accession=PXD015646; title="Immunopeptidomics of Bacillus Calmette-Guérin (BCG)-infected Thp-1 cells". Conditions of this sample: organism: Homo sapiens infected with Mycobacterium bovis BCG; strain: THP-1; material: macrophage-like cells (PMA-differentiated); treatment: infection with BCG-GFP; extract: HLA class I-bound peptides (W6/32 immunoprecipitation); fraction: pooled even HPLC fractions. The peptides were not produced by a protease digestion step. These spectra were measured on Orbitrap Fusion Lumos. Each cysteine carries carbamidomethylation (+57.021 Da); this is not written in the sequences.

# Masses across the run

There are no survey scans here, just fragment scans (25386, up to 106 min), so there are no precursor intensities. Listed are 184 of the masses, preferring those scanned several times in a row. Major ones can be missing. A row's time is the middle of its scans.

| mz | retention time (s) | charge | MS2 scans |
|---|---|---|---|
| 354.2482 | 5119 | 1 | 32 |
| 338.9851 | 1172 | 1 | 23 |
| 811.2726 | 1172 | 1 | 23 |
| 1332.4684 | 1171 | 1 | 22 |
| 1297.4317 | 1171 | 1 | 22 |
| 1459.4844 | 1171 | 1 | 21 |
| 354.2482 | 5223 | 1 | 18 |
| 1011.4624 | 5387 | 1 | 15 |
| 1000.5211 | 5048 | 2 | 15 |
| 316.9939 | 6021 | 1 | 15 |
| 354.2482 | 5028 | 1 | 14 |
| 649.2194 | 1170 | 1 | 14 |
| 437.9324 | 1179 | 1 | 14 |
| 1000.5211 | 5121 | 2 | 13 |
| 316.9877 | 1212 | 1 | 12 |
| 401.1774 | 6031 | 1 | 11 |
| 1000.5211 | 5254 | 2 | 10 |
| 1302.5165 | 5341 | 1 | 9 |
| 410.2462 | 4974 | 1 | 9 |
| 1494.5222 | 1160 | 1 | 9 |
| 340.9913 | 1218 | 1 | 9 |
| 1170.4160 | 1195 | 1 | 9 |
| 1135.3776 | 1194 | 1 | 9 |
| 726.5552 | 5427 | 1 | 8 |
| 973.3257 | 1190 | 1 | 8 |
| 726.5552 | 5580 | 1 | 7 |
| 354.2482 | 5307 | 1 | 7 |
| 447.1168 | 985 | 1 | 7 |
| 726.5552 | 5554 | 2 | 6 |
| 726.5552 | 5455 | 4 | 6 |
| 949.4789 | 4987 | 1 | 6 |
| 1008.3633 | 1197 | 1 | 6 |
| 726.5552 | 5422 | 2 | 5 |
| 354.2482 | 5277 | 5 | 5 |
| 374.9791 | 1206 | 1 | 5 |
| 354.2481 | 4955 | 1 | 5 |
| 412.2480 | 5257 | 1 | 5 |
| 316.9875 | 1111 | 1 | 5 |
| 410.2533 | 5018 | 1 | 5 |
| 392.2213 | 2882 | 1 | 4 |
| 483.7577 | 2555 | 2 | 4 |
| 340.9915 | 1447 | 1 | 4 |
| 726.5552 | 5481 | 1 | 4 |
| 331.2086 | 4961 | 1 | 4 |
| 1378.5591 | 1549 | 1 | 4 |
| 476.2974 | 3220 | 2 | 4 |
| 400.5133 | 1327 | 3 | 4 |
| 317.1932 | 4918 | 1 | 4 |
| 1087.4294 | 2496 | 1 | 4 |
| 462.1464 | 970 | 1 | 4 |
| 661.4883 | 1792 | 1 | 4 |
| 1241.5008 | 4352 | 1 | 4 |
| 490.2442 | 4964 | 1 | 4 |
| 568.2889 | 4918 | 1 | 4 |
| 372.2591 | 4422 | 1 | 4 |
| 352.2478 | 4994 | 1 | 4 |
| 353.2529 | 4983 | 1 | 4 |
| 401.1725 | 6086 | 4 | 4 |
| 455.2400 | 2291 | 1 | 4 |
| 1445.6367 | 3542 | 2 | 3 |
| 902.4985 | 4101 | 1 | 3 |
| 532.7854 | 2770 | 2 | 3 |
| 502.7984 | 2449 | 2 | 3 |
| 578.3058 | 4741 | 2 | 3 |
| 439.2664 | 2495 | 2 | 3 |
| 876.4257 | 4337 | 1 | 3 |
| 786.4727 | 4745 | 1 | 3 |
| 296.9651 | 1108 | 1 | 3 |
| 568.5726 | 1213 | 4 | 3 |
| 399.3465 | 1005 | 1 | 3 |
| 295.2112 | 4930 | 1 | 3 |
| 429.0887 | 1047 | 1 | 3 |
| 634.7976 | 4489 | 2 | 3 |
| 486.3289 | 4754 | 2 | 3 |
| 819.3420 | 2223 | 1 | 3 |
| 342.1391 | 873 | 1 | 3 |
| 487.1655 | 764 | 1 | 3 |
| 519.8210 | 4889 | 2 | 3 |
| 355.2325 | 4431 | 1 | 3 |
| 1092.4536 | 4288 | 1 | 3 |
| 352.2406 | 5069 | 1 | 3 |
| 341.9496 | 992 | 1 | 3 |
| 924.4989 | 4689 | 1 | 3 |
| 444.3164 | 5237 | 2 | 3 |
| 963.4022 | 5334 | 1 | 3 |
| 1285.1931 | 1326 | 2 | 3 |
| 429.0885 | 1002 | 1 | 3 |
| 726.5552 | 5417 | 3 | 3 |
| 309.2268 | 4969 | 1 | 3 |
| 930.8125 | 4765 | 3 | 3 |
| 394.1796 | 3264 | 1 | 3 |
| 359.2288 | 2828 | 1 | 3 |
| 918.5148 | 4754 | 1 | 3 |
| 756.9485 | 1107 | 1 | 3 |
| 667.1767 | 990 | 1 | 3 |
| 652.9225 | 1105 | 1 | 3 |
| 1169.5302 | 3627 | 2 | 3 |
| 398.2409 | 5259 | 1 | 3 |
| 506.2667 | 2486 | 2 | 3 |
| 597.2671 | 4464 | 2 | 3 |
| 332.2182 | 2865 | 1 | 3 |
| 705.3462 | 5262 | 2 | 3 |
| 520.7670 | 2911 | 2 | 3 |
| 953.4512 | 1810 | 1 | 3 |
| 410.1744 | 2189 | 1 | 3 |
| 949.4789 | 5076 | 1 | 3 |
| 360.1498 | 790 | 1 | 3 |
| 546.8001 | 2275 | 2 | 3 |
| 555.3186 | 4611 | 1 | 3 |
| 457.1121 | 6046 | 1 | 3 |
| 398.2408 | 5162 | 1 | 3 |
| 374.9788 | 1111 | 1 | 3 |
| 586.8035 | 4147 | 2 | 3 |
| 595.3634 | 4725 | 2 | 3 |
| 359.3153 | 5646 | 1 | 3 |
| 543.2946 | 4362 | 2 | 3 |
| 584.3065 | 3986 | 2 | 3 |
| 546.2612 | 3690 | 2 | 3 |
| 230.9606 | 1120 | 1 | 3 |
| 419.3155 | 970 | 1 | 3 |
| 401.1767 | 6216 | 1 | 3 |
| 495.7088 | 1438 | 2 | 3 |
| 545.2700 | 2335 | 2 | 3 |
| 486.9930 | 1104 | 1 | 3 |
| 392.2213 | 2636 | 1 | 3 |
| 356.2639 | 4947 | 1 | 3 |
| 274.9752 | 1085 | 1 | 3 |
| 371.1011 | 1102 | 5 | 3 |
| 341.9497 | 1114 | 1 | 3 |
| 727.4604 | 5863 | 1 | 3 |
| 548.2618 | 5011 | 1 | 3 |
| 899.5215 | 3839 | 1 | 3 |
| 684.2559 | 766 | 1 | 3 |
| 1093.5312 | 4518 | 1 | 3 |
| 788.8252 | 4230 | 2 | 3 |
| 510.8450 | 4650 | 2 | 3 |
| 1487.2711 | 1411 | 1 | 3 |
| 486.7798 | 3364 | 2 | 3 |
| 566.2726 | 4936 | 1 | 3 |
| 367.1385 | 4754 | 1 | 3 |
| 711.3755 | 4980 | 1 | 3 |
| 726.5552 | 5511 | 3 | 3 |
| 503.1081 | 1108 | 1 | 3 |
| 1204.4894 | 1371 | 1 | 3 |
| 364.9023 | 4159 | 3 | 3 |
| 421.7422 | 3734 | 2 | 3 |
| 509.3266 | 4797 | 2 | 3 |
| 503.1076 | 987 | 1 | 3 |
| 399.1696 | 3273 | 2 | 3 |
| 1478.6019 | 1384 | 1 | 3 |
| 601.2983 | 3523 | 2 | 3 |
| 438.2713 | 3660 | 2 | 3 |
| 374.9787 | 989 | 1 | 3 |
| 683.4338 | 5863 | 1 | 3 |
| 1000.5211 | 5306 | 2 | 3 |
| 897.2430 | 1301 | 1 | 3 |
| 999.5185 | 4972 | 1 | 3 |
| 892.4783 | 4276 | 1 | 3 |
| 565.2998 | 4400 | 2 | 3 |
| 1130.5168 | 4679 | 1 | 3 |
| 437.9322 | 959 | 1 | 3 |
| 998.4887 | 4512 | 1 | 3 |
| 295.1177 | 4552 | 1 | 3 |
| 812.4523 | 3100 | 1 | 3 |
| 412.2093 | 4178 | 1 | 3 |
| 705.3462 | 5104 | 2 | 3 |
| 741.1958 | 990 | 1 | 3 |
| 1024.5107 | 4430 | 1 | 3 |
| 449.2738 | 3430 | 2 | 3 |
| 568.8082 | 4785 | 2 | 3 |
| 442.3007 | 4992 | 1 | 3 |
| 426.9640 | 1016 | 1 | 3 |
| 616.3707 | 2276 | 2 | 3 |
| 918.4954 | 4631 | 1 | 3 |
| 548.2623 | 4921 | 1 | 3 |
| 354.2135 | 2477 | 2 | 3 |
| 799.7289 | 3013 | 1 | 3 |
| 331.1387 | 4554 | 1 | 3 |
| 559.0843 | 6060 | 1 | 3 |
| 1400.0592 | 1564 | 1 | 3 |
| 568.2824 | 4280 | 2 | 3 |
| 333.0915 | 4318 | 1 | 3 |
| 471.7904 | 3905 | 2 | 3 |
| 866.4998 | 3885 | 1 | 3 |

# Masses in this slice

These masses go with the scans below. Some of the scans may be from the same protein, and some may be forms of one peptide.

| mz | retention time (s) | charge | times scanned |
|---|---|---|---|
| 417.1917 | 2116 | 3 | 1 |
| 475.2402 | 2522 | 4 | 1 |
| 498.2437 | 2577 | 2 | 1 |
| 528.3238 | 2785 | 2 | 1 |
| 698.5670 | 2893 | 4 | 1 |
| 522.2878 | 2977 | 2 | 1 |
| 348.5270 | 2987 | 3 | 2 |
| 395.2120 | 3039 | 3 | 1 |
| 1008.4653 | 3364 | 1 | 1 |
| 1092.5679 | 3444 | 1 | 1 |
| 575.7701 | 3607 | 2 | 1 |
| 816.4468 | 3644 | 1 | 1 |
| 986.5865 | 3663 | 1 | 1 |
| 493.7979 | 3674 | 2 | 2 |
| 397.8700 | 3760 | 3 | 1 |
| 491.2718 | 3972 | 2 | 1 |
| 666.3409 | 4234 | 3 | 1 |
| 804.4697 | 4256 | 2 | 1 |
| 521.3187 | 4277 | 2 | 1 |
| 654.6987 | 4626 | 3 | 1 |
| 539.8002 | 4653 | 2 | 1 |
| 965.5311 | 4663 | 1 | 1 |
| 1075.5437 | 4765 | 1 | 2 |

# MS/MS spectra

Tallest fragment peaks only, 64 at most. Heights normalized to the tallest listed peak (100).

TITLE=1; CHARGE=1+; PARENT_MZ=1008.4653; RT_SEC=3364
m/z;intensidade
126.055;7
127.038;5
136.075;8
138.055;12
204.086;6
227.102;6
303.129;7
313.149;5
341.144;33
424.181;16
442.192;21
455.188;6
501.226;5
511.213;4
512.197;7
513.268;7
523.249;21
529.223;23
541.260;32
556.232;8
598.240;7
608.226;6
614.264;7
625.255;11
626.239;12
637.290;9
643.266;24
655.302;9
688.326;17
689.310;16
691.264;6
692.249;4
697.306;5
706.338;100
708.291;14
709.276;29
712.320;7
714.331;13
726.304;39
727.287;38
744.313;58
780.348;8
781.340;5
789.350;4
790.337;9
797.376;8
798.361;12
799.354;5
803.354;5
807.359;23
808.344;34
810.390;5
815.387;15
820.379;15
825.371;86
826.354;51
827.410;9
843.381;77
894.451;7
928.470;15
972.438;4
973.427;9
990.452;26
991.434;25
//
Rank 1: TSNPENTVF
Probability correct: 99%
From: Endoplasmic reticulum chaperone BiP (HSPA5, P11021, Homo sapiens)
Assignments:
m/z 706.338: y6
m/z 825.371: b8-H2O
m/z 843.381: b8
m/z 744.313: b7
m/z 826.354: b8-NH3
m/z 726.304: b7-H2O
m/z 727.287: b7-NH3
m/z 341.144: int(NPE)
m/z 541.260: int(PENTV)
m/z 990.452: p-H2O
m/z 991.434: p-NH3
m/z 643.266: b6
m/z 529.223: b5
m/z 442.192: int(PENT)
m/z 688.326: y6-H2O
m/z 689.310: y6-NH3
m/z 820.379: y7
m/z 815.387: a8
m/z 626.239: b6-NH3
m/z 625.255: b6-H2O
m/z 512.197: b5-NH3
m/z 303.129: b3
m/z 455.188: int(NPEN)
m/z 227.102: int(PE)
m/z 803.354: y7-NH3
m/z 501.226: a5
m/z 511.213: b5-H2O

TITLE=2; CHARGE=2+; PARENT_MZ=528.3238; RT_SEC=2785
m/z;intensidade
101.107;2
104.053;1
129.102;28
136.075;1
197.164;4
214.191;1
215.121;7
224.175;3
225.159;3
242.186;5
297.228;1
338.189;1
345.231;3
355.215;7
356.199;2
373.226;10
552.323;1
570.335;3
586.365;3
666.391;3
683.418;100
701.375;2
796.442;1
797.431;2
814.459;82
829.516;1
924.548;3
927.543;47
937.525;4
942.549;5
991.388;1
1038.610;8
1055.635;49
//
Rank 1: KLMPGRIQL
Probability correct: 99%
From: RNA-binding protein 47 (RBM47, A0AV96, Homo sapiens)
Assignments:
m/z 683.418: y6
m/z 814.459: y7
m/z 1055.635: p
m/z 927.543: y8
m/z 373.226: b3
m/z 355.215: b3-H2O
m/z 242.186: b2
m/z 225.159: b2-NH3
m/z 924.548: b8
m/z 224.175: b2-H2O
m/z 345.231: a3
m/z 666.391: y6-NH3
m/z 586.365: y5
m/z 356.199: b3-NH3
m/z 797.431: y7-NH3
m/z 101.107: a1
m/z 214.191: a2
m/z 104.053: Imm-M
m/z 552.323: int(PGRIQ)

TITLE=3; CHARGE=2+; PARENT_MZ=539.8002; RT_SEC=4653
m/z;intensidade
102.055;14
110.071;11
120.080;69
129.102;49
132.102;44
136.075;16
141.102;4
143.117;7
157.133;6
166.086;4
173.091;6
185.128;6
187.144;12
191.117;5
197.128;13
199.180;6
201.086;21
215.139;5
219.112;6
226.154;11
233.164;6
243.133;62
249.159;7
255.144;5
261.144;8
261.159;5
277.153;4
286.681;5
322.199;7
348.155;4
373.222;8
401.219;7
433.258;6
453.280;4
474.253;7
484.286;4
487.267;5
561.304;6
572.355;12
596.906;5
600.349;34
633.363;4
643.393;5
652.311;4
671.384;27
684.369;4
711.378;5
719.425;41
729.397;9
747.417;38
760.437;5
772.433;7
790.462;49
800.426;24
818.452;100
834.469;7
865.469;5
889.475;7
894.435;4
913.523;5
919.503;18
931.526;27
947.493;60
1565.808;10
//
Rank 1: FPKNIFAEL
Probability correct: 99%
From: Protein mono-ADP-ribosyltransferase PARP14 (PARP14, Q460N5, Homo sapiens)
Assignments:
m/z 818.452: b7
m/z 120.080: Imm-F
m/z 243.133: y2-H2O
m/z 947.493: b8
m/z 790.462: a7
m/z 132.102: y1
m/z 719.425: a6
m/z 747.417: b6
m/z 600.349: b5
m/z 671.384: int(PKNIFA)
m/z 931.526: y8
m/z 201.086: int(AE)
m/z 919.503: a8
m/z 102.055: Imm-E
m/z 572.355: a5
m/z 226.154: int(PK)
m/z 373.222: b3
m/z 261.144: y2
m/z 834.469: y7
m/z 474.253: b8^2
m/z 401.219: b7-NH3^2
m/z 233.164: int(IF-CO)
m/z 219.112: int(FA)
m/z 173.091: int(AE-CO)
m/z 487.267: b4
m/z 261.159: int(IF)
m/z 191.117: int(FA-CO)
m/z 348.155: int(FAE)
m/z 453.280: int(PKNI)

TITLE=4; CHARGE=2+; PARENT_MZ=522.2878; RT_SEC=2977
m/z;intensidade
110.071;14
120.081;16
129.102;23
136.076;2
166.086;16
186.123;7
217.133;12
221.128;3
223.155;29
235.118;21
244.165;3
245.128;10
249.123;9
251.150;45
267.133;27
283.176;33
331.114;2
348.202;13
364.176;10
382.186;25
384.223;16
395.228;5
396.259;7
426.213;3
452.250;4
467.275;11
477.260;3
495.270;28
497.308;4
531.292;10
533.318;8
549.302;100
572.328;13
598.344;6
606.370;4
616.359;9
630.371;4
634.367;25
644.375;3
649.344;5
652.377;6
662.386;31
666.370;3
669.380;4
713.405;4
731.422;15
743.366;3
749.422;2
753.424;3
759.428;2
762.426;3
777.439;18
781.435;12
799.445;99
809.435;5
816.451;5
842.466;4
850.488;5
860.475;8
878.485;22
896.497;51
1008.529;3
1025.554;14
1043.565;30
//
Rank 1: FPHLPGKTF
Probability correct: 99%
From: Deubiquitinating protein VCPIP1 (VCPIP1, Q96JH7, Homo sapiens)
Assignments:
m/z 549.302: y5
m/z 799.445: y7
m/z 896.497: y8
m/z 251.150: int(HL)
m/z 283.176: int(PGK)
m/z 662.386: y6
m/z 1043.565: p
m/z 223.155: int(HL-CO)
m/z 495.270: b4
m/z 267.133: y2
m/z 382.186: b3
m/z 878.485: b8
m/z 235.118: int(PH)
m/z 777.439: b7
m/z 120.081: Imm-F
m/z 384.223: int(PGKT)
m/z 166.086: y1
m/z 110.071: Imm-H
m/z 348.202: int(PHL)
m/z 781.435: y7-H2O
m/z 217.133: a2
m/z 467.275: a4
m/z 531.292: y5-H2O
m/z 245.128: b2
m/z 364.176: b3-H2O
m/z 249.123: y2-H2O
m/z 860.475: b8-H2O
m/z 396.259: int(LPGK)
m/z 186.123: int(GK)
m/z 395.228: y3
m/z 649.344: b6
m/z 850.488: a8
m/z 630.371: int(PHLPGK)
m/z 452.250: y4
m/z 477.260: b4-H2O
m/z 644.375: y6-H2O
m/z 759.428: b7-H2O

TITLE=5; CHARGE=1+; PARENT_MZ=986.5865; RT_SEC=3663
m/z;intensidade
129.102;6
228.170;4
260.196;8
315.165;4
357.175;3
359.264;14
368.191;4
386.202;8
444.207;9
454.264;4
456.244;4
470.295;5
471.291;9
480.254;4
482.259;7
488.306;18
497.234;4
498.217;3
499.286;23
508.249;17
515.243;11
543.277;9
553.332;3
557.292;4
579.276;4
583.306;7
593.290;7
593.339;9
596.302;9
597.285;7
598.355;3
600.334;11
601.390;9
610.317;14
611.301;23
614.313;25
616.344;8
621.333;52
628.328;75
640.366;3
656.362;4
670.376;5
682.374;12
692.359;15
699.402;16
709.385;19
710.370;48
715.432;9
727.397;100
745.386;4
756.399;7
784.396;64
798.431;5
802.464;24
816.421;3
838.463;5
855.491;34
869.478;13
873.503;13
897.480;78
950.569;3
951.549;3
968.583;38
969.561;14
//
Rank 1: ALSNLEVKL
Probability correct: 99%
From: Fermitin family homolog 3 (FERMT3, Q86UX7, Homo sapiens)
Assignments:
m/z 727.397: b7
m/z 628.328: b6
m/z 710.370: b7-NH3
m/z 968.583: p-H2O
m/z 855.491: b8
m/z 802.464: y7
m/z 611.301: b6-NH3
m/z 499.286: b5
m/z 709.385: b7-H2O
m/z 488.306: y4
m/z 699.402: a7
m/z 610.317: b6-H2O
m/z 969.561: p-NH3
m/z 359.264: y3
m/z 600.334: a6
m/z 471.291: a5
m/z 601.390: y5
m/z 444.207: int(SNLE)
m/z 715.432: y6
m/z 386.202: b4
m/z 260.196: y2
m/z 482.259: b5-NH3
m/z 838.463: b8-NH3
m/z 470.295: y4-H2O
m/z 456.244: int(NLEV)
m/z 315.165: int(LSN)
m/z 228.170: int(VK)
m/z 368.191: b4-H2O
m/z 357.175: int(NLE)

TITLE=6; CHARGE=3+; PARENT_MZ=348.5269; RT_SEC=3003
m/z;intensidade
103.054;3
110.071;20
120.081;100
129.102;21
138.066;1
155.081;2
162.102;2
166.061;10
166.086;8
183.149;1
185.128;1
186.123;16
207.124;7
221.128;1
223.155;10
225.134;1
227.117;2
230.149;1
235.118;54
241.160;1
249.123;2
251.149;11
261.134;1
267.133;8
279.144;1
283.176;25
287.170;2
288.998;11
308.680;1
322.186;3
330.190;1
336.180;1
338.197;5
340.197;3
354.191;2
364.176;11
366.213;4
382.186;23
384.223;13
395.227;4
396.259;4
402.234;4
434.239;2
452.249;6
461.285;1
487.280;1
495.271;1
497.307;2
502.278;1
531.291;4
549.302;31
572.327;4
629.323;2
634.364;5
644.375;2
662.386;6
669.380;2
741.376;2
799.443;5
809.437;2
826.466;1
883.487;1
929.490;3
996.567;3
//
The same neutral mass as scan 4, in a different charge state and at about the same time. Recurring here: scan 4's b4, y1, y2, y3, y4, y5, y6 and y7.
Rank 1: FPHLPGKTF
Probability correct: 99%
From: Deubiquitinating protein VCPIP1 (VCPIP1, Q96JH7, Homo sapiens)
Assignments:
m/z 120.081: Imm-F
m/z 235.118: int(PH)
m/z 549.302: y5
m/z 283.176: int(PGK)
m/z 382.186: b3
m/z 110.071: Imm-H
m/z 186.123: int(GK)
m/z 384.223: int(PGKT)
m/z 251.149: int(HL)
m/z 364.176: b3-H2O
m/z 223.155: int(HL-CO)
m/z 267.133: y2
m/z 166.086: y1
m/z 207.124: int(PH-CO)
m/z 662.386: y6
m/z 452.249: y4
m/z 799.443: y7
m/z 396.259: int(LPGK)
m/z 395.227: y3
m/z 531.291: y5-H2O
m/z 249.123: y2-H2O
m/z 434.239: y4-H2O
m/z 155.081: int(PG)
m/z 287.170: int(GKT)
m/z 354.191: a3
m/z 644.375: y6-H2O
m/z 227.117: b2-H2O
m/z 495.271: b4
m/z 230.149: int(KT)
m/z 502.278: int(PHLPG)

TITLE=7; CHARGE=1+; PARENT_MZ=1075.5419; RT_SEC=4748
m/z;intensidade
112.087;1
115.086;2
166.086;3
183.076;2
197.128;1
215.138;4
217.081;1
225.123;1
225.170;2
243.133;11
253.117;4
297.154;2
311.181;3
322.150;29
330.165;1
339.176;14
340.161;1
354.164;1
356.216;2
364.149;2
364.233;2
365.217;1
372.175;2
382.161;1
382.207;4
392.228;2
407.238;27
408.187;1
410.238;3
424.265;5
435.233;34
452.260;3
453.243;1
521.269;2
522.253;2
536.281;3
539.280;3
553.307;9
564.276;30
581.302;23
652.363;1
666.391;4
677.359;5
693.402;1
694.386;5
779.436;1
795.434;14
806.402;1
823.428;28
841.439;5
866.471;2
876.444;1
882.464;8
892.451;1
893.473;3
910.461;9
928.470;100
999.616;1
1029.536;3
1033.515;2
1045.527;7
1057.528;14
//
Rank 1: (pyro)-QARIEIESF
Probability correct: 99%
From: Endoplasmic reticulum chaperone BiP (HSPA5, P11021, Homo sapiens)
Assignments:
m/z 435.233: b4-NH3
m/z 564.276: b5-NH3
m/z 823.428: b7
m/z 581.302: b5
m/z 795.434: a7
m/z 1057.528: p-H2O
m/z 339.176: b3
m/z 910.461: b8
m/z 553.307: a5
m/z 882.464: a8
m/z 424.265: a4
m/z 677.359: b6-NH3
m/z 694.386: b6
m/z 666.391: a6
m/z 253.117: y2
m/z 311.181: a3
m/z 166.086: y1
m/z 452.260: b4
m/z 893.473: y7
m/z 183.076: b2
m/z 372.175: int(EIE)
m/z 356.216: int(IEI)
m/z 364.149: y3-H2O
m/z 382.161: y3
m/z 876.444: y7-NH3
m/z 892.451: b8-H2O
m/z 112.087: Imm-R-NH3
m/z 354.164: int(EIE-H2O)
m/z 330.165: int(IES)
m/z 806.402: b7-NH3

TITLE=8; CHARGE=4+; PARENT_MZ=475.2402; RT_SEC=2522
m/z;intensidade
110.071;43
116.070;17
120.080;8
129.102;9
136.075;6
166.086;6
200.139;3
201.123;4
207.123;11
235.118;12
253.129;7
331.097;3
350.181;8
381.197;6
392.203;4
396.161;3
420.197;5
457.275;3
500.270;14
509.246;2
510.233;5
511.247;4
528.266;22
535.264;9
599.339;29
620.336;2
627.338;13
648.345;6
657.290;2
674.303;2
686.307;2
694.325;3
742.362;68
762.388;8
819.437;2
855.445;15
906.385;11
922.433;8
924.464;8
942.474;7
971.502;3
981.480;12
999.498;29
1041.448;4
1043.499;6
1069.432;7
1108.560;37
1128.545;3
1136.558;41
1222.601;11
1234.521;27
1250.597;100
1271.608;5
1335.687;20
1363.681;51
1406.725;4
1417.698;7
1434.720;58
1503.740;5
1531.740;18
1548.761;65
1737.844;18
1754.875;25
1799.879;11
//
Rank 1: HRSFVDLSGHNLANPHP
Probability correct: 99%
From: Calsyntenin-1 (CLSTN1, O94985, Homo sapiens)
Assignments:
m/z 1250.597: b11
m/z 742.362: b6
m/z 1548.761: b14
m/z 1434.720: b13
m/z 1363.681: b12
m/z 110.071: Imm-H
m/z 1136.558: b10
m/z 1108.560: a10
m/z 599.339: a5
m/z 999.498: b9
m/z 528.266: b4
m/z 1335.687: a12
m/z 1531.740: b14-NH3
m/z 116.070: y1
m/z 855.445: b7
m/z 500.270: a4
m/z 627.338: b5
m/z 981.480: b9-H2O
m/z 235.118: y2-H2O
m/z 1222.601: a11
m/z 535.264: y5
m/z 924.464: b8-H2O
m/z 762.388: y7
m/z 350.181: y3
m/z 120.080: Imm-F
m/z 1417.698: b13-NH3
m/z 942.474: b8
m/z 253.129: y2
m/z 648.345: y6
m/z 1043.499: y10
m/z 381.197: b3
m/z 1271.608: y12
m/z 420.197: int(ANPH)
m/z 1406.725: a13
m/z 201.123: int(LS)
m/z 396.161: int(SGHN)
m/z 971.502: a9

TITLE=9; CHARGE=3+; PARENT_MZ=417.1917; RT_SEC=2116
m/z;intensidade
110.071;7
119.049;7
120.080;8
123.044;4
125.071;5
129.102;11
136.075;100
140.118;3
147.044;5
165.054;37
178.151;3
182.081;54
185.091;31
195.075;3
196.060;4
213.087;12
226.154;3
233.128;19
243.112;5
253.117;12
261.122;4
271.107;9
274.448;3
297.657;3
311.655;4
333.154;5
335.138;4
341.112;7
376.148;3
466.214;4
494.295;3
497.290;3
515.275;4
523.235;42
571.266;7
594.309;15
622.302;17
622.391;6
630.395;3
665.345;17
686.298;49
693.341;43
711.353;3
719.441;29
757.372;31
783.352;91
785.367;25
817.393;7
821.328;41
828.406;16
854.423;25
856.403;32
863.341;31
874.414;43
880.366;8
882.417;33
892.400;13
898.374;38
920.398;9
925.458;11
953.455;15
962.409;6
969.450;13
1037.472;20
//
Rank 1: DPYGGHRDVAY
Probability correct: 99%
From: Mediator of RNA polymerase II transcription subunit 13-like (MED13L, Q71F56, Homo sapiens)
Assignments:
m/z 136.075: Imm-Y
m/z 783.352: b7
m/z 182.081: y1
m/z 874.414: y8
m/z 898.374: b8
m/z 856.403: y8-H2O
m/z 185.091: a2
m/z 1037.472: y9
m/z 233.128: int(PY-CO)
m/z 213.087: b2
m/z 253.117: y2
m/z 880.366: b8-H2O
m/z 110.071: Imm-H
m/z 817.393: y7
m/z 261.122: int(PY)
m/z 466.214: int(GHRD)
m/z 376.148: b3
m/z 195.075: b2-H2O

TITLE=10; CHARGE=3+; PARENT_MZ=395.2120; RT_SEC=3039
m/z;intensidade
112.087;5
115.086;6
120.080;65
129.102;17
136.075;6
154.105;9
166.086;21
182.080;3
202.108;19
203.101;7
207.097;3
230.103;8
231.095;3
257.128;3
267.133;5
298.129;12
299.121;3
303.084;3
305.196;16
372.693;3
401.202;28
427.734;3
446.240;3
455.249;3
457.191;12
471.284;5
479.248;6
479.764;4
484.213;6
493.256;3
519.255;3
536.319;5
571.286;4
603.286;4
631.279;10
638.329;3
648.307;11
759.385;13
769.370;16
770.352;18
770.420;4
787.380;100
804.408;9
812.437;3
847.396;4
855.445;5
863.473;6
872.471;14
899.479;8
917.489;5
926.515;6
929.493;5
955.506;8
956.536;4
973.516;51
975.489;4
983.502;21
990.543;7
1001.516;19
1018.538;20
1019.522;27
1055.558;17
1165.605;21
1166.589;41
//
Rank 1: QERSFRITF
Probability correct: 99%
From: Nuclear pore glycoprotein p62 (NUP62, P37198, Homo sapiens)
Assignments:
m/z 787.380: b6-NH3
m/z 120.080: Imm-F
m/z 166.086: y1
m/z 1018.538: b8
m/z 1001.516: b8-NH3
m/z 1055.558: y8
m/z 648.307: b5
m/z 631.279: b5-NH3
m/z 804.408: b6
m/z 899.479: b7-H2O
m/z 990.543: a8
m/z 926.515: y7
m/z 484.213: b4-NH3
m/z 267.133: y2
m/z 917.489: b7
m/z 112.087: Imm-R-NH3
m/z 536.319: y4
m/z 770.420: y6
m/z 455.249: y7-NH3^2

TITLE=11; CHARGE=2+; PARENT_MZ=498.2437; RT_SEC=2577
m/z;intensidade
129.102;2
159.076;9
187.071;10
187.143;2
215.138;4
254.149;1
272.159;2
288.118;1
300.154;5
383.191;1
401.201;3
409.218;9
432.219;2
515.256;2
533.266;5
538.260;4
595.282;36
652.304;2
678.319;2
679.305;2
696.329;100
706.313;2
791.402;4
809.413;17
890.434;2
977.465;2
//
Rank 1: DAITGEARY
Probability correct: 99%
From: Plexin-A1 (PLXNA1, Q9UIW2, Homo sapiens) (or a close relative)
Assignments:
m/z 696.329: y6
m/z 595.282: y5
m/z 809.413: y7
m/z 187.071: b2
m/z 159.076: a2
m/z 409.218: y3
m/z 300.154: b3
m/z 791.402: y7-H2O
m/z 215.138: int(IT)
m/z 538.260: y4
m/z 401.201: b4
m/z 187.143: int(IT-CO)
m/z 679.305: y6-NH3
m/z 432.219: y8-NH3^2
m/z 678.319: y6-H2O
m/z 272.159: a3
m/z 383.191: b4-H2O
m/z 288.118: int(TGE)

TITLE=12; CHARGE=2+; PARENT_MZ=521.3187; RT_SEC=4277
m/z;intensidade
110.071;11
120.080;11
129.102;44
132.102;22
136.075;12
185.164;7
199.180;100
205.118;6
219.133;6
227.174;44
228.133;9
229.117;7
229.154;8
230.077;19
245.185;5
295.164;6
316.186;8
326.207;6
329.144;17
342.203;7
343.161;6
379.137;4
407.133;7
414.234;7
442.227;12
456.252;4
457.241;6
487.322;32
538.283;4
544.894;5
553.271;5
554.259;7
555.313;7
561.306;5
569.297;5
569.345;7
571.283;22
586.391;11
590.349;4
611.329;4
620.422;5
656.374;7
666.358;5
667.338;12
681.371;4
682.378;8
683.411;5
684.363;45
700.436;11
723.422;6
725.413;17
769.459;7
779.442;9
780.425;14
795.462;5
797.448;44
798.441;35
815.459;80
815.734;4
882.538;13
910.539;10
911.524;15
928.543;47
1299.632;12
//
Rank 1: ILDNVKNLL
Probability correct: 99%
From: Transcriptional activator Myb (MYB, P10242, Homo sapiens)
Assignments:
m/z 199.180: a2
m/z 815.459: y7
m/z 928.543: y8
m/z 797.448: b7
m/z 227.174: b2
m/z 798.441: y7-NH3
m/z 487.322: y4
m/z 132.102: y1
m/z 230.077: int(DN)
m/z 329.144: int(DNV)
m/z 911.524: y8-NH3
m/z 780.425: b7-NH3
m/z 882.538: a8
m/z 442.227: int(LDNV)
m/z 586.391: y5
m/z 700.436: y6
m/z 910.539: b8
m/z 779.442: b7-H2O
m/z 228.133: int(NL)
m/z 555.313: b5
m/z 769.459: a7
m/z 229.117: int(LD)
m/z 342.203: b3
m/z 343.161: int(LDN)
m/z 457.241: int(DNVK)
m/z 245.185: y2
m/z 683.411: b6
m/z 538.283: b5-NH3

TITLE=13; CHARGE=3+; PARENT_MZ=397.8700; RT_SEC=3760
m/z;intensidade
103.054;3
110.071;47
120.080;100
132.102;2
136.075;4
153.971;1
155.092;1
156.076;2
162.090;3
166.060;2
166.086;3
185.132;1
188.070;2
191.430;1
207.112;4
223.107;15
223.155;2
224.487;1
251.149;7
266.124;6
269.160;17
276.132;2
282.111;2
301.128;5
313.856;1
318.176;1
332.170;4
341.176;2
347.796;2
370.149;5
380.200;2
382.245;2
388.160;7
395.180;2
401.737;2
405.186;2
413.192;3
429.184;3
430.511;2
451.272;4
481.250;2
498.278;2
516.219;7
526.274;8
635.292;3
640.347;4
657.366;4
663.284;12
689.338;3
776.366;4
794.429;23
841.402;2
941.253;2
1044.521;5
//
Rank 1: FSYHQFIHL
Probability correct: 99%
From: Ubiquitin carboxyl-terminal hydrolase 34 (USP34, Q70CQ2, Homo sapiens)
Assignments:
m/z 120.080: Imm-F
m/z 110.071: Imm-H
m/z 794.429: y6
m/z 269.160: y2
m/z 663.284: b5
m/z 526.274: int(HQFI)
m/z 516.219: int(SYHQ)
m/z 388.160: int(SYH)
m/z 251.149: y2-H2O
m/z 266.124: int(HQ)
m/z 1044.521: y8
m/z 370.149: int(SYH-H2O)
m/z 301.128: int(YH)
m/z 207.112: a2
m/z 640.347: y5-NH3
m/z 657.366: y5
m/z 136.075: Imm-Y
m/z 413.192: int(HQF)
m/z 635.292: a5
m/z 429.184: int(YHQ)
m/z 276.132: int(QF)
m/z 382.245: y3
m/z 132.102: y1

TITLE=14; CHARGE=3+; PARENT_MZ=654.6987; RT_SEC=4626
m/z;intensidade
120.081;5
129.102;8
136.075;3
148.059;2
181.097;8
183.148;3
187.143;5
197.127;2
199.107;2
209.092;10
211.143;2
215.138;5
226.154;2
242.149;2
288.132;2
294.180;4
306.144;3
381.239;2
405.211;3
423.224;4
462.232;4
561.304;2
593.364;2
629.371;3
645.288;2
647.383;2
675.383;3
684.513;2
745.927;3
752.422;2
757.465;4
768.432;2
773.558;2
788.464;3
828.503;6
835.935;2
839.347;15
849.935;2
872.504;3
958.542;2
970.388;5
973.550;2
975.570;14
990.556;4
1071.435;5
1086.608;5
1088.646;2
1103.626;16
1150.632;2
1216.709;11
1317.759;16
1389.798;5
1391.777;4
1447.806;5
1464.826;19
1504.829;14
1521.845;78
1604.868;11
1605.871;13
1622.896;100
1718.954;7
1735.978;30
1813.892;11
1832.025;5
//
Rank 1: EPITGFTLQFAKRLQVN
Probability correct: 99%
From: Platelet glycoprotein 4 (CD36, P16671, Homo sapiens)
Assignments:
m/z 1622.896: y14
m/z 1521.845: y13
m/z 1735.978: y15
m/z 1464.826: y12
m/z 1103.626: y9
m/z 1317.759: y11
m/z 975.570: y8
m/z 1504.829: y13-NH3
m/z 1605.871: y14-NH3
m/z 1216.709: y10
m/z 209.092: b2-H2O
m/z 1718.954: y15-NH3
m/z 828.503: y7
m/z 215.138: int(IT)
m/z 120.081: Imm-F
m/z 187.143: int(IT-CO)
m/z 1086.608: y9-NH3
m/z 1447.806: y12-NH3
m/z 423.224: b4-H2O
m/z 757.465: y6
m/z 306.144: int(TGF)
m/z 183.148: int(PI-CO)
m/z 629.371: y5
m/z 752.422: y13-H2O^2
m/z 197.127: int(IT-H2O)
m/z 199.107: a2
m/z 958.542: y8-NH3
m/z 242.149: int(LQ)
m/z 288.132: int(TGF-H2O)
m/z 211.143: int(PI)

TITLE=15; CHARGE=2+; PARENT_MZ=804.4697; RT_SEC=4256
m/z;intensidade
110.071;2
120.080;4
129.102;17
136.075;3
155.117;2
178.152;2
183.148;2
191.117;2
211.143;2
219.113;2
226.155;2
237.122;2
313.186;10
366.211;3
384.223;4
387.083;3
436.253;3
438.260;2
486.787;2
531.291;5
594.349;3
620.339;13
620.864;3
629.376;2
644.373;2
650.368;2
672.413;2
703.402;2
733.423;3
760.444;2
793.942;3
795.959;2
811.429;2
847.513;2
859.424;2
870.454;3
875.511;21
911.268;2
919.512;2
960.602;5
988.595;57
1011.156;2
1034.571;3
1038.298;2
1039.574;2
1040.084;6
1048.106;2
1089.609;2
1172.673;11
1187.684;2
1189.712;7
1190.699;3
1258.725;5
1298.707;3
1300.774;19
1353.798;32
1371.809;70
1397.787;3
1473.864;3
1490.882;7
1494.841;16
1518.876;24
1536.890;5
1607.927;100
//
Rank 1: IPVYRFVLPSKAFA
Probability correct: 99%
From: Platelet glycoprotein 4 (CD36, P16671, Homo sapiens)
Assignments:
m/z 1607.927: p
m/z 1371.809: b12
m/z 988.595: b8
m/z 1353.798: b12-H2O
m/z 1518.876: b13
m/z 875.511: b7
m/z 1300.774: b11
m/z 1494.841: y13
m/z 620.339: y6
m/z 1172.673: b10
m/z 313.186: int(PSK)
m/z 1490.882: a13
m/z 960.602: a8
m/z 531.291: int(PSKAF)
m/z 384.223: int(PSKA)
m/z 120.080: Imm-F
m/z 1397.787: y12
m/z 136.075: Imm-Y
m/z 436.253: y4
m/z 1298.707: y11
m/z 733.423: y7
m/z 847.513: a7
m/z 629.376: b5
m/z 237.122: y2
m/z 795.959: p-NH3^2
m/z 211.143: b2
m/z 219.113: y2-H2O
m/z 438.260: b7^2
m/z 183.148: a2

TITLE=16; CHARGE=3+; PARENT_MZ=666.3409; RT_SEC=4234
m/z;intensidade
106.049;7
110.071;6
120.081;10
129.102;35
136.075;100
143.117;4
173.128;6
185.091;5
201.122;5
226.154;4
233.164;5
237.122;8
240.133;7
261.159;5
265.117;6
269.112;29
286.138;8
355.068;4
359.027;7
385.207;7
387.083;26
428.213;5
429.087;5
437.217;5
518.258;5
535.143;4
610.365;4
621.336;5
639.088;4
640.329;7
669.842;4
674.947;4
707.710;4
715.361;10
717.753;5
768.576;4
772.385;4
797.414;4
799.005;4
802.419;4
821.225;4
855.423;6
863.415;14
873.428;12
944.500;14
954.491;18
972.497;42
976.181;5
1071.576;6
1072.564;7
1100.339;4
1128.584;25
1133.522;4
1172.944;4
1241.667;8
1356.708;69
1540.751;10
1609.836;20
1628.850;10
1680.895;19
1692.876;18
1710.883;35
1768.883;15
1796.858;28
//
Rank 1: DKKEDVGTVVGIDLGTTYS
Probability correct: 99%
From: Endoplasmic reticulum chaperone BiP (HSPA5, P11021, Homo sapiens)
Assignments:
m/z 136.075: Imm-Y
m/z 1356.708: b13
m/z 972.497: b9
m/z 1710.883: b17-H2O
m/z 269.112: y2
m/z 1128.584: b11
m/z 1609.836: b16-H2O
m/z 954.491: b9-H2O
m/z 944.500: a9
m/z 873.428: b8
m/z 715.361: b6
m/z 237.122: int(TY-CO)
m/z 286.138: int(GID)
m/z 1241.667: b12
m/z 106.049: y1
m/z 385.207: int(VGID)
m/z 1071.576: b10
m/z 855.423: b8-H2O
m/z 265.117: int(TY)
m/z 173.128: int(TV-CO)
m/z 621.336: b12^2
m/z 437.217: b8^2
m/z 201.122: int(TV)
m/z 428.213: b8-H2O^2
m/z 772.385: b7
m/z 669.842: b13-H2O^2

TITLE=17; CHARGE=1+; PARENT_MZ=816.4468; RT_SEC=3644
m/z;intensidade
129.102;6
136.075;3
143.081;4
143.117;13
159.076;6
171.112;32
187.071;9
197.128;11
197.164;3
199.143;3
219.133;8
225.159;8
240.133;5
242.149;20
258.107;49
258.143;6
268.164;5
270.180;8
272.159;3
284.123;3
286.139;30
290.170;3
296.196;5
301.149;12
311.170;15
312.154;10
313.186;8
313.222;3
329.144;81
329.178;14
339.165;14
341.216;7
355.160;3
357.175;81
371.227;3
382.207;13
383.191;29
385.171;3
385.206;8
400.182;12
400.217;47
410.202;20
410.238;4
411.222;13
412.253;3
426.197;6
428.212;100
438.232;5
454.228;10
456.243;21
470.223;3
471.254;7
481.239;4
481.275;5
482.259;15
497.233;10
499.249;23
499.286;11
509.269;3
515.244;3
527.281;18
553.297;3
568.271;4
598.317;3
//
Rank 1: VAADAVASL
Probability correct: 98%
From: Hematopoietic cell signal transducer (HCST, Q9UBK5, Homo sapiens)
Assignments:
m/z 428.212: b5
m/z 357.175: b4
m/z 329.144: int(AADA)
m/z 258.107: int(AAD)
m/z 400.217: a5
m/z 171.112: b2
m/z 286.139: int(DAV)
m/z 410.202: b5-H2O
m/z 242.149: b3
m/z 527.281: b6
m/z 329.178: a4
m/z 339.165: b4-H2O
m/z 143.117: a2
m/z 499.286: a6
m/z 219.133: y2
m/z 258.143: int(VAS)
m/z 240.133: int(VAS-H2O)
m/z 272.159: y3-H2O
m/z 509.269: b6-H2O
m/z 598.317: b7
m/z 290.170: y3
m/z 371.227: y4-H2O

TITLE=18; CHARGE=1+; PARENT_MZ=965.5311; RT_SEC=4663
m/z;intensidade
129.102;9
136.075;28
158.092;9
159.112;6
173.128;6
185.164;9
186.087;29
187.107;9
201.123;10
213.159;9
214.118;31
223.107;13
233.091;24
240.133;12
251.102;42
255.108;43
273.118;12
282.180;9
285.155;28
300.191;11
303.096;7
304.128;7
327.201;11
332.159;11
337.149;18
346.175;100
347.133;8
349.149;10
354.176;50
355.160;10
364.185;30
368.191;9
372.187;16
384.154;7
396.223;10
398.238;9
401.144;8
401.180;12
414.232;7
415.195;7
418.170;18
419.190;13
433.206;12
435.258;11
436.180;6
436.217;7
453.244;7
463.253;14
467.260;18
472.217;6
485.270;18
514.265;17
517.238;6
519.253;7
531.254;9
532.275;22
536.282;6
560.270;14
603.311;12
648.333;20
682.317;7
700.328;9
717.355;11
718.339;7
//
Rank 1: YSIVNASVL
Probability correct: 85%
From: Serine/threonine-protein kinase Sgk3 (SGK3, Q96BR1, Homo sapiens)
Assignments:
m/z 255.108: int(NAS-H2O)
m/z 251.102: b2
m/z 364.185: b3
m/z 285.155: int(VNA)
m/z 136.075: Imm-Y
m/z 648.333: b6
m/z 485.270: y5-H2O
m/z 372.187: int(VNAS)
m/z 560.270: b5-NH3
m/z 463.253: b4
m/z 223.107: a2
m/z 273.118: int(NAS)
m/z 300.191: y3-H2O
m/z 435.258: a4
m/z 327.201: int(IVN)
m/z 717.355: b7-H2O
m/z 398.238: int(IVNA)
m/z 213.159: y2-H2O
m/z 414.232: int(SIVN)
m/z 718.339: b7-NH3

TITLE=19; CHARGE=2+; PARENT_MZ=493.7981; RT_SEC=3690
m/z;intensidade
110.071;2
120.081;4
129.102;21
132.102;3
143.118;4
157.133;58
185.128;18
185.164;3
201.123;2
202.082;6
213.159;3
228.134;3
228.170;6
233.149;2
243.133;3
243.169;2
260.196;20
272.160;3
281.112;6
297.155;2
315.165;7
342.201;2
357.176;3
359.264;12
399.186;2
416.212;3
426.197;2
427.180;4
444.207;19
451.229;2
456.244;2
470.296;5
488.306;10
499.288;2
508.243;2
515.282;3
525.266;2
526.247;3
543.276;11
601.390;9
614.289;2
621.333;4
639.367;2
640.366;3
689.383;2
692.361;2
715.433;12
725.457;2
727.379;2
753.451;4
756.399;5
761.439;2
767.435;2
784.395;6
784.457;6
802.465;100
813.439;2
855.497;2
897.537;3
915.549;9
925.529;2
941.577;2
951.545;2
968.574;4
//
The same neutral mass as scan 5, at another charge and at about the same time. Shared peaks include that scan's b5, b8, y2, y3, y4, y5, y6 and y7.
Rank 1: ALSNLEVKL
Probability correct: 99%
From: Fermitin family homolog 3 (FERMT3, Q86UX7, Homo sapiens)
Assignments:
m/z 802.465: y7
m/z 157.133: a2
m/z 260.196: y2
m/z 444.207: int(SNLE)
m/z 185.128: b2
m/z 359.264: y3
m/z 715.433: y6
m/z 488.306: y4
m/z 601.390: y5
m/z 915.549: y8
m/z 315.165: int(LSN)
m/z 202.082: int(SN)
m/z 228.170: int(VK)
m/z 784.457: y7-H2O
m/z 470.296: y4-H2O
m/z 132.102: y1
m/z 243.133: int(LE)
m/z 272.160: b3
m/z 357.176: int(NLE)
m/z 228.134: int(NL)
m/z 897.537: y8-H2O
m/z 342.201: int(LEV)
m/z 456.244: int(NLEV)
m/z 499.288: b5
m/z 855.497: b8
m/z 243.169: y2-NH3
m/z 201.123: int(LS)
m/z 297.155: int(LSN-H2O)

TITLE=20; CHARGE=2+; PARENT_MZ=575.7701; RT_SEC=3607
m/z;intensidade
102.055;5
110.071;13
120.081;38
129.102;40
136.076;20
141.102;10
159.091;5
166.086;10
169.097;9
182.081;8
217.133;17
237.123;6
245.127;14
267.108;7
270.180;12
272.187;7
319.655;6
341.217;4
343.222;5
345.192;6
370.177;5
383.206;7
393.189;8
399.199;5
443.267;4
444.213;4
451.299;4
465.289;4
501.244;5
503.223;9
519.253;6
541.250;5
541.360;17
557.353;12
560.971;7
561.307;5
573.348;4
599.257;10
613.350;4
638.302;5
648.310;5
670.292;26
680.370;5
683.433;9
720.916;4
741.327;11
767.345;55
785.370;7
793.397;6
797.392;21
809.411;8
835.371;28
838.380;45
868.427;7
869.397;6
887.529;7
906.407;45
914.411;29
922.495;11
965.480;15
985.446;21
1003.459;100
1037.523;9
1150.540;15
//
Rank 1: FPAGFQHEAF
Probability correct: 99%
From: Brain-enriched guanylate kinase-associated protein (BEGAIN, Q9BUH8, Homo sapiens)
Assignments:
m/z 1003.459: y9
m/z 906.407: y8
m/z 120.081: Imm-F
m/z 914.411: b8
m/z 835.371: y7
m/z 985.446: b9
m/z 217.133: a2
m/z 245.127: b2
m/z 110.071: Imm-H
m/z 166.086: y1
m/z 141.102: int(PA-CO)
m/z 503.223: y4
m/z 169.097: int(PA)
m/z 393.189: b7^2
m/z 267.108: int(HE)
m/z 785.370: b7
m/z 237.123: y2
m/z 648.310: b6
m/z 102.055: Imm-E
m/z 638.302: int(PAGFQH)
m/z 501.244: int(PAGFQ)

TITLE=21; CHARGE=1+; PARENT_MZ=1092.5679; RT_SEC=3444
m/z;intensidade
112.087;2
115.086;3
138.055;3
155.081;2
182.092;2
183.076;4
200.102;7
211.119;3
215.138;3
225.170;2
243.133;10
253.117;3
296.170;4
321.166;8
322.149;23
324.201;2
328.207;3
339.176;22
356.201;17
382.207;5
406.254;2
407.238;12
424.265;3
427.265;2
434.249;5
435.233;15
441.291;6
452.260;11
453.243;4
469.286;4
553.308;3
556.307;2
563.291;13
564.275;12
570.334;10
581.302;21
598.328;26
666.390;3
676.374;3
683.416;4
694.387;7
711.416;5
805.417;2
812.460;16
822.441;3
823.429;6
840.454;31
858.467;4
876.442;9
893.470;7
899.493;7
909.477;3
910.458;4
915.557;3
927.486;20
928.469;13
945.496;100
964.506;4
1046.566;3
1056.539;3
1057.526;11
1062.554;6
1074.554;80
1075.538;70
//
Relative to scan 7, the neutral mass is about 17.03 Da heavier. The peaks in common include scan 7's y2 and y7. Moved by the same mass: scan 7's b2 to 200.102, b3 to 356.201, b4 to 469.286, b5 to 598.328, b6 to 711.416.
Rank 1: QARIEIESF
Probability correct: 99%
From: Endoplasmic reticulum chaperone BiP (HSPA5, P11021, Homo sapiens)
Assignments:
m/z 1074.554: p-H2O
m/z 1075.538: p-NH3
m/z 840.454: b7
m/z 598.328: b5
m/z 581.302: b5-NH3
m/z 927.486: b8
m/z 356.201: b3
m/z 812.460: a7
m/z 452.260: b4-NH3
m/z 243.133: int(IE)
m/z 570.334: a5
m/z 876.442: y7-NH3
m/z 694.387: b6-NH3
m/z 899.493: a8
m/z 200.102: b2
m/z 893.470: y7
m/z 823.429: b7-NH3
m/z 441.291: a4
m/z 711.416: b6
m/z 964.506: y8
m/z 469.286: b4
m/z 910.458: b8-NH3
m/z 683.416: a6
m/z 909.477: b8-H2O
m/z 215.138: int(IE-CO)
m/z 822.441: b7-H2O
m/z 328.207: a3
m/z 253.117: y2
m/z 112.087: Imm-R-NH3

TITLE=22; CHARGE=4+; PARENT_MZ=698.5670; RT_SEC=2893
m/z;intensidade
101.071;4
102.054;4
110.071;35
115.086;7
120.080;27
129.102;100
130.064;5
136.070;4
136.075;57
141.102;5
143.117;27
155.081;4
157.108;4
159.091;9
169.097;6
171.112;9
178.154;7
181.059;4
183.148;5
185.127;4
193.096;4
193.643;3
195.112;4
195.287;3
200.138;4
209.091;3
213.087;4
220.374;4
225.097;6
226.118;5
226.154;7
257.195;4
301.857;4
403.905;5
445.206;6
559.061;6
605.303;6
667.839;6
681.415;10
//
Rank 1: unassigned

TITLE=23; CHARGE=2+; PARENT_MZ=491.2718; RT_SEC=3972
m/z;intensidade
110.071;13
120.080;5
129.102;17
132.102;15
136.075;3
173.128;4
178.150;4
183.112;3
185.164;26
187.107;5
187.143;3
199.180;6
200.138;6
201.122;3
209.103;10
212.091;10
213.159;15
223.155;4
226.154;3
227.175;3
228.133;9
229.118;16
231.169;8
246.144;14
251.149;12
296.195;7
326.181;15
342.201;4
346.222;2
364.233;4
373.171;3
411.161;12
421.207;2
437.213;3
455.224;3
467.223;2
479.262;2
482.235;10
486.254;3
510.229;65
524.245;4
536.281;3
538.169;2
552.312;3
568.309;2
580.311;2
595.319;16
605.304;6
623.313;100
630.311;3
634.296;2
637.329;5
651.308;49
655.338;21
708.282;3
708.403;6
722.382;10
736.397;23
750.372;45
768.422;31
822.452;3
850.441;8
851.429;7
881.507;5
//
Rank 1: HASDVLLNL
Probability correct: 90%
Alternatives: LSHDGILNL (5%)
From: B-cell lymphoma 6 protein (BCL6, P41182, Homo sapiens)
Assignments for the leading candidate:
m/z 623.313: b6
m/z 510.229: b5
m/z 185.164: int(VL-CO)
m/z 736.397: b7
m/z 595.319: a6
m/z 229.118: y2-NH3
m/z 132.102: y1
m/z 213.159: int(VL)
m/z 246.144: y2
m/z 110.071: Imm-H
m/z 411.161: b4
m/z 209.103: b2
m/z 482.235: a5
m/z 228.133: y2-H2O
m/z 850.441: b8
m/z 605.304: b6-H2O
m/z 708.403: a7
m/z 199.180: int(LL-CO)
m/z 342.201: y3-NH3
m/z 227.175: int(LL)
m/z 373.171: int(ASDV)

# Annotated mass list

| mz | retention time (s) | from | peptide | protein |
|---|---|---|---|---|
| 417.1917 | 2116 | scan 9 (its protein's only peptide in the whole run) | DPYGGHRDVAY | MED13L (rests on one peptide) |
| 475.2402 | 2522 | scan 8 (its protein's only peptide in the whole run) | HRSFVDLSGHNLANPHP | CLSTN1 (rests on one peptide) |
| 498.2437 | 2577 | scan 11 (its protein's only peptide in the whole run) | DAITGEARY | PLXNA1 (or a close relative) (rests on one peptide) |
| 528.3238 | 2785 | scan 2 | KLMPGRIQL | RBM47 |
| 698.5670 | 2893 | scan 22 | unlabelled | - |
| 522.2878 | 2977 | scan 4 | FPHLPGKTF | VCPIP1 |
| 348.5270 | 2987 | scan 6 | FPHLPGKTF | VCPIP1 |
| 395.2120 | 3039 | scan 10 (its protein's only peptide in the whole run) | QERSFRITF | NUP62 (rests on one peptide) |
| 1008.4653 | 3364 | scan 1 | TSNPENTVF | HSPA5 |
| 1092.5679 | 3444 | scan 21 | QARIEIESF | HSPA5 |
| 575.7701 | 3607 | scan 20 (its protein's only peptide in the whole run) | FPAGFQHEAF | BEGAIN (rests on one peptide) |
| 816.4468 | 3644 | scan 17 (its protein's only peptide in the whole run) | VAADAVASL | HCST (rests on one peptide) |
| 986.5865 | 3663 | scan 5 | ALSNLEVKL | FERMT3 |
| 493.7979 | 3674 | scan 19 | ALSNLEVKL | FERMT3 |
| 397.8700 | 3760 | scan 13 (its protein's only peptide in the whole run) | FSYHQFIHL | USP34 (rests on one peptide) |
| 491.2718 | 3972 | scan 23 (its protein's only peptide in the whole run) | HASDVLLNL | BCL6 (rests on one peptide) |
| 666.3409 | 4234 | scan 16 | DKKEDVGTVVGIDLGTTYS | HSPA5 |
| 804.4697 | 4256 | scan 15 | IPVYRFVLPSKAFA | CD36 |
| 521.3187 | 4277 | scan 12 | ILDNVKNLL | MYB |
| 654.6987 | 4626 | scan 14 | EPITGFTLQFAKRLQVN | CD36 |
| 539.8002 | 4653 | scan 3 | FPKNIFAEL | PARP14 |
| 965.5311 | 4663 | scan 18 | YSIVNASVL | SGK3 |
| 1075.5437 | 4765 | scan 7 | (pyro)-QARIEIESF | HSPA5 |

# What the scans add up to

- Scans 1, 7, 16 and 21: 3 peptides of Endoplasmic reticulum chaperone BiP (HSPA5, P11021, Homo sapiens). These scans cover residues 22-40, 85-93 and 304-312 of its 654 residues.
- Scans 14 and 15: 2 peptides of Platelet glycoprotein 4 (CD36, P16671, Homo sapiens). These scans cover residues 288-301 and 374-390 of its 472 residues.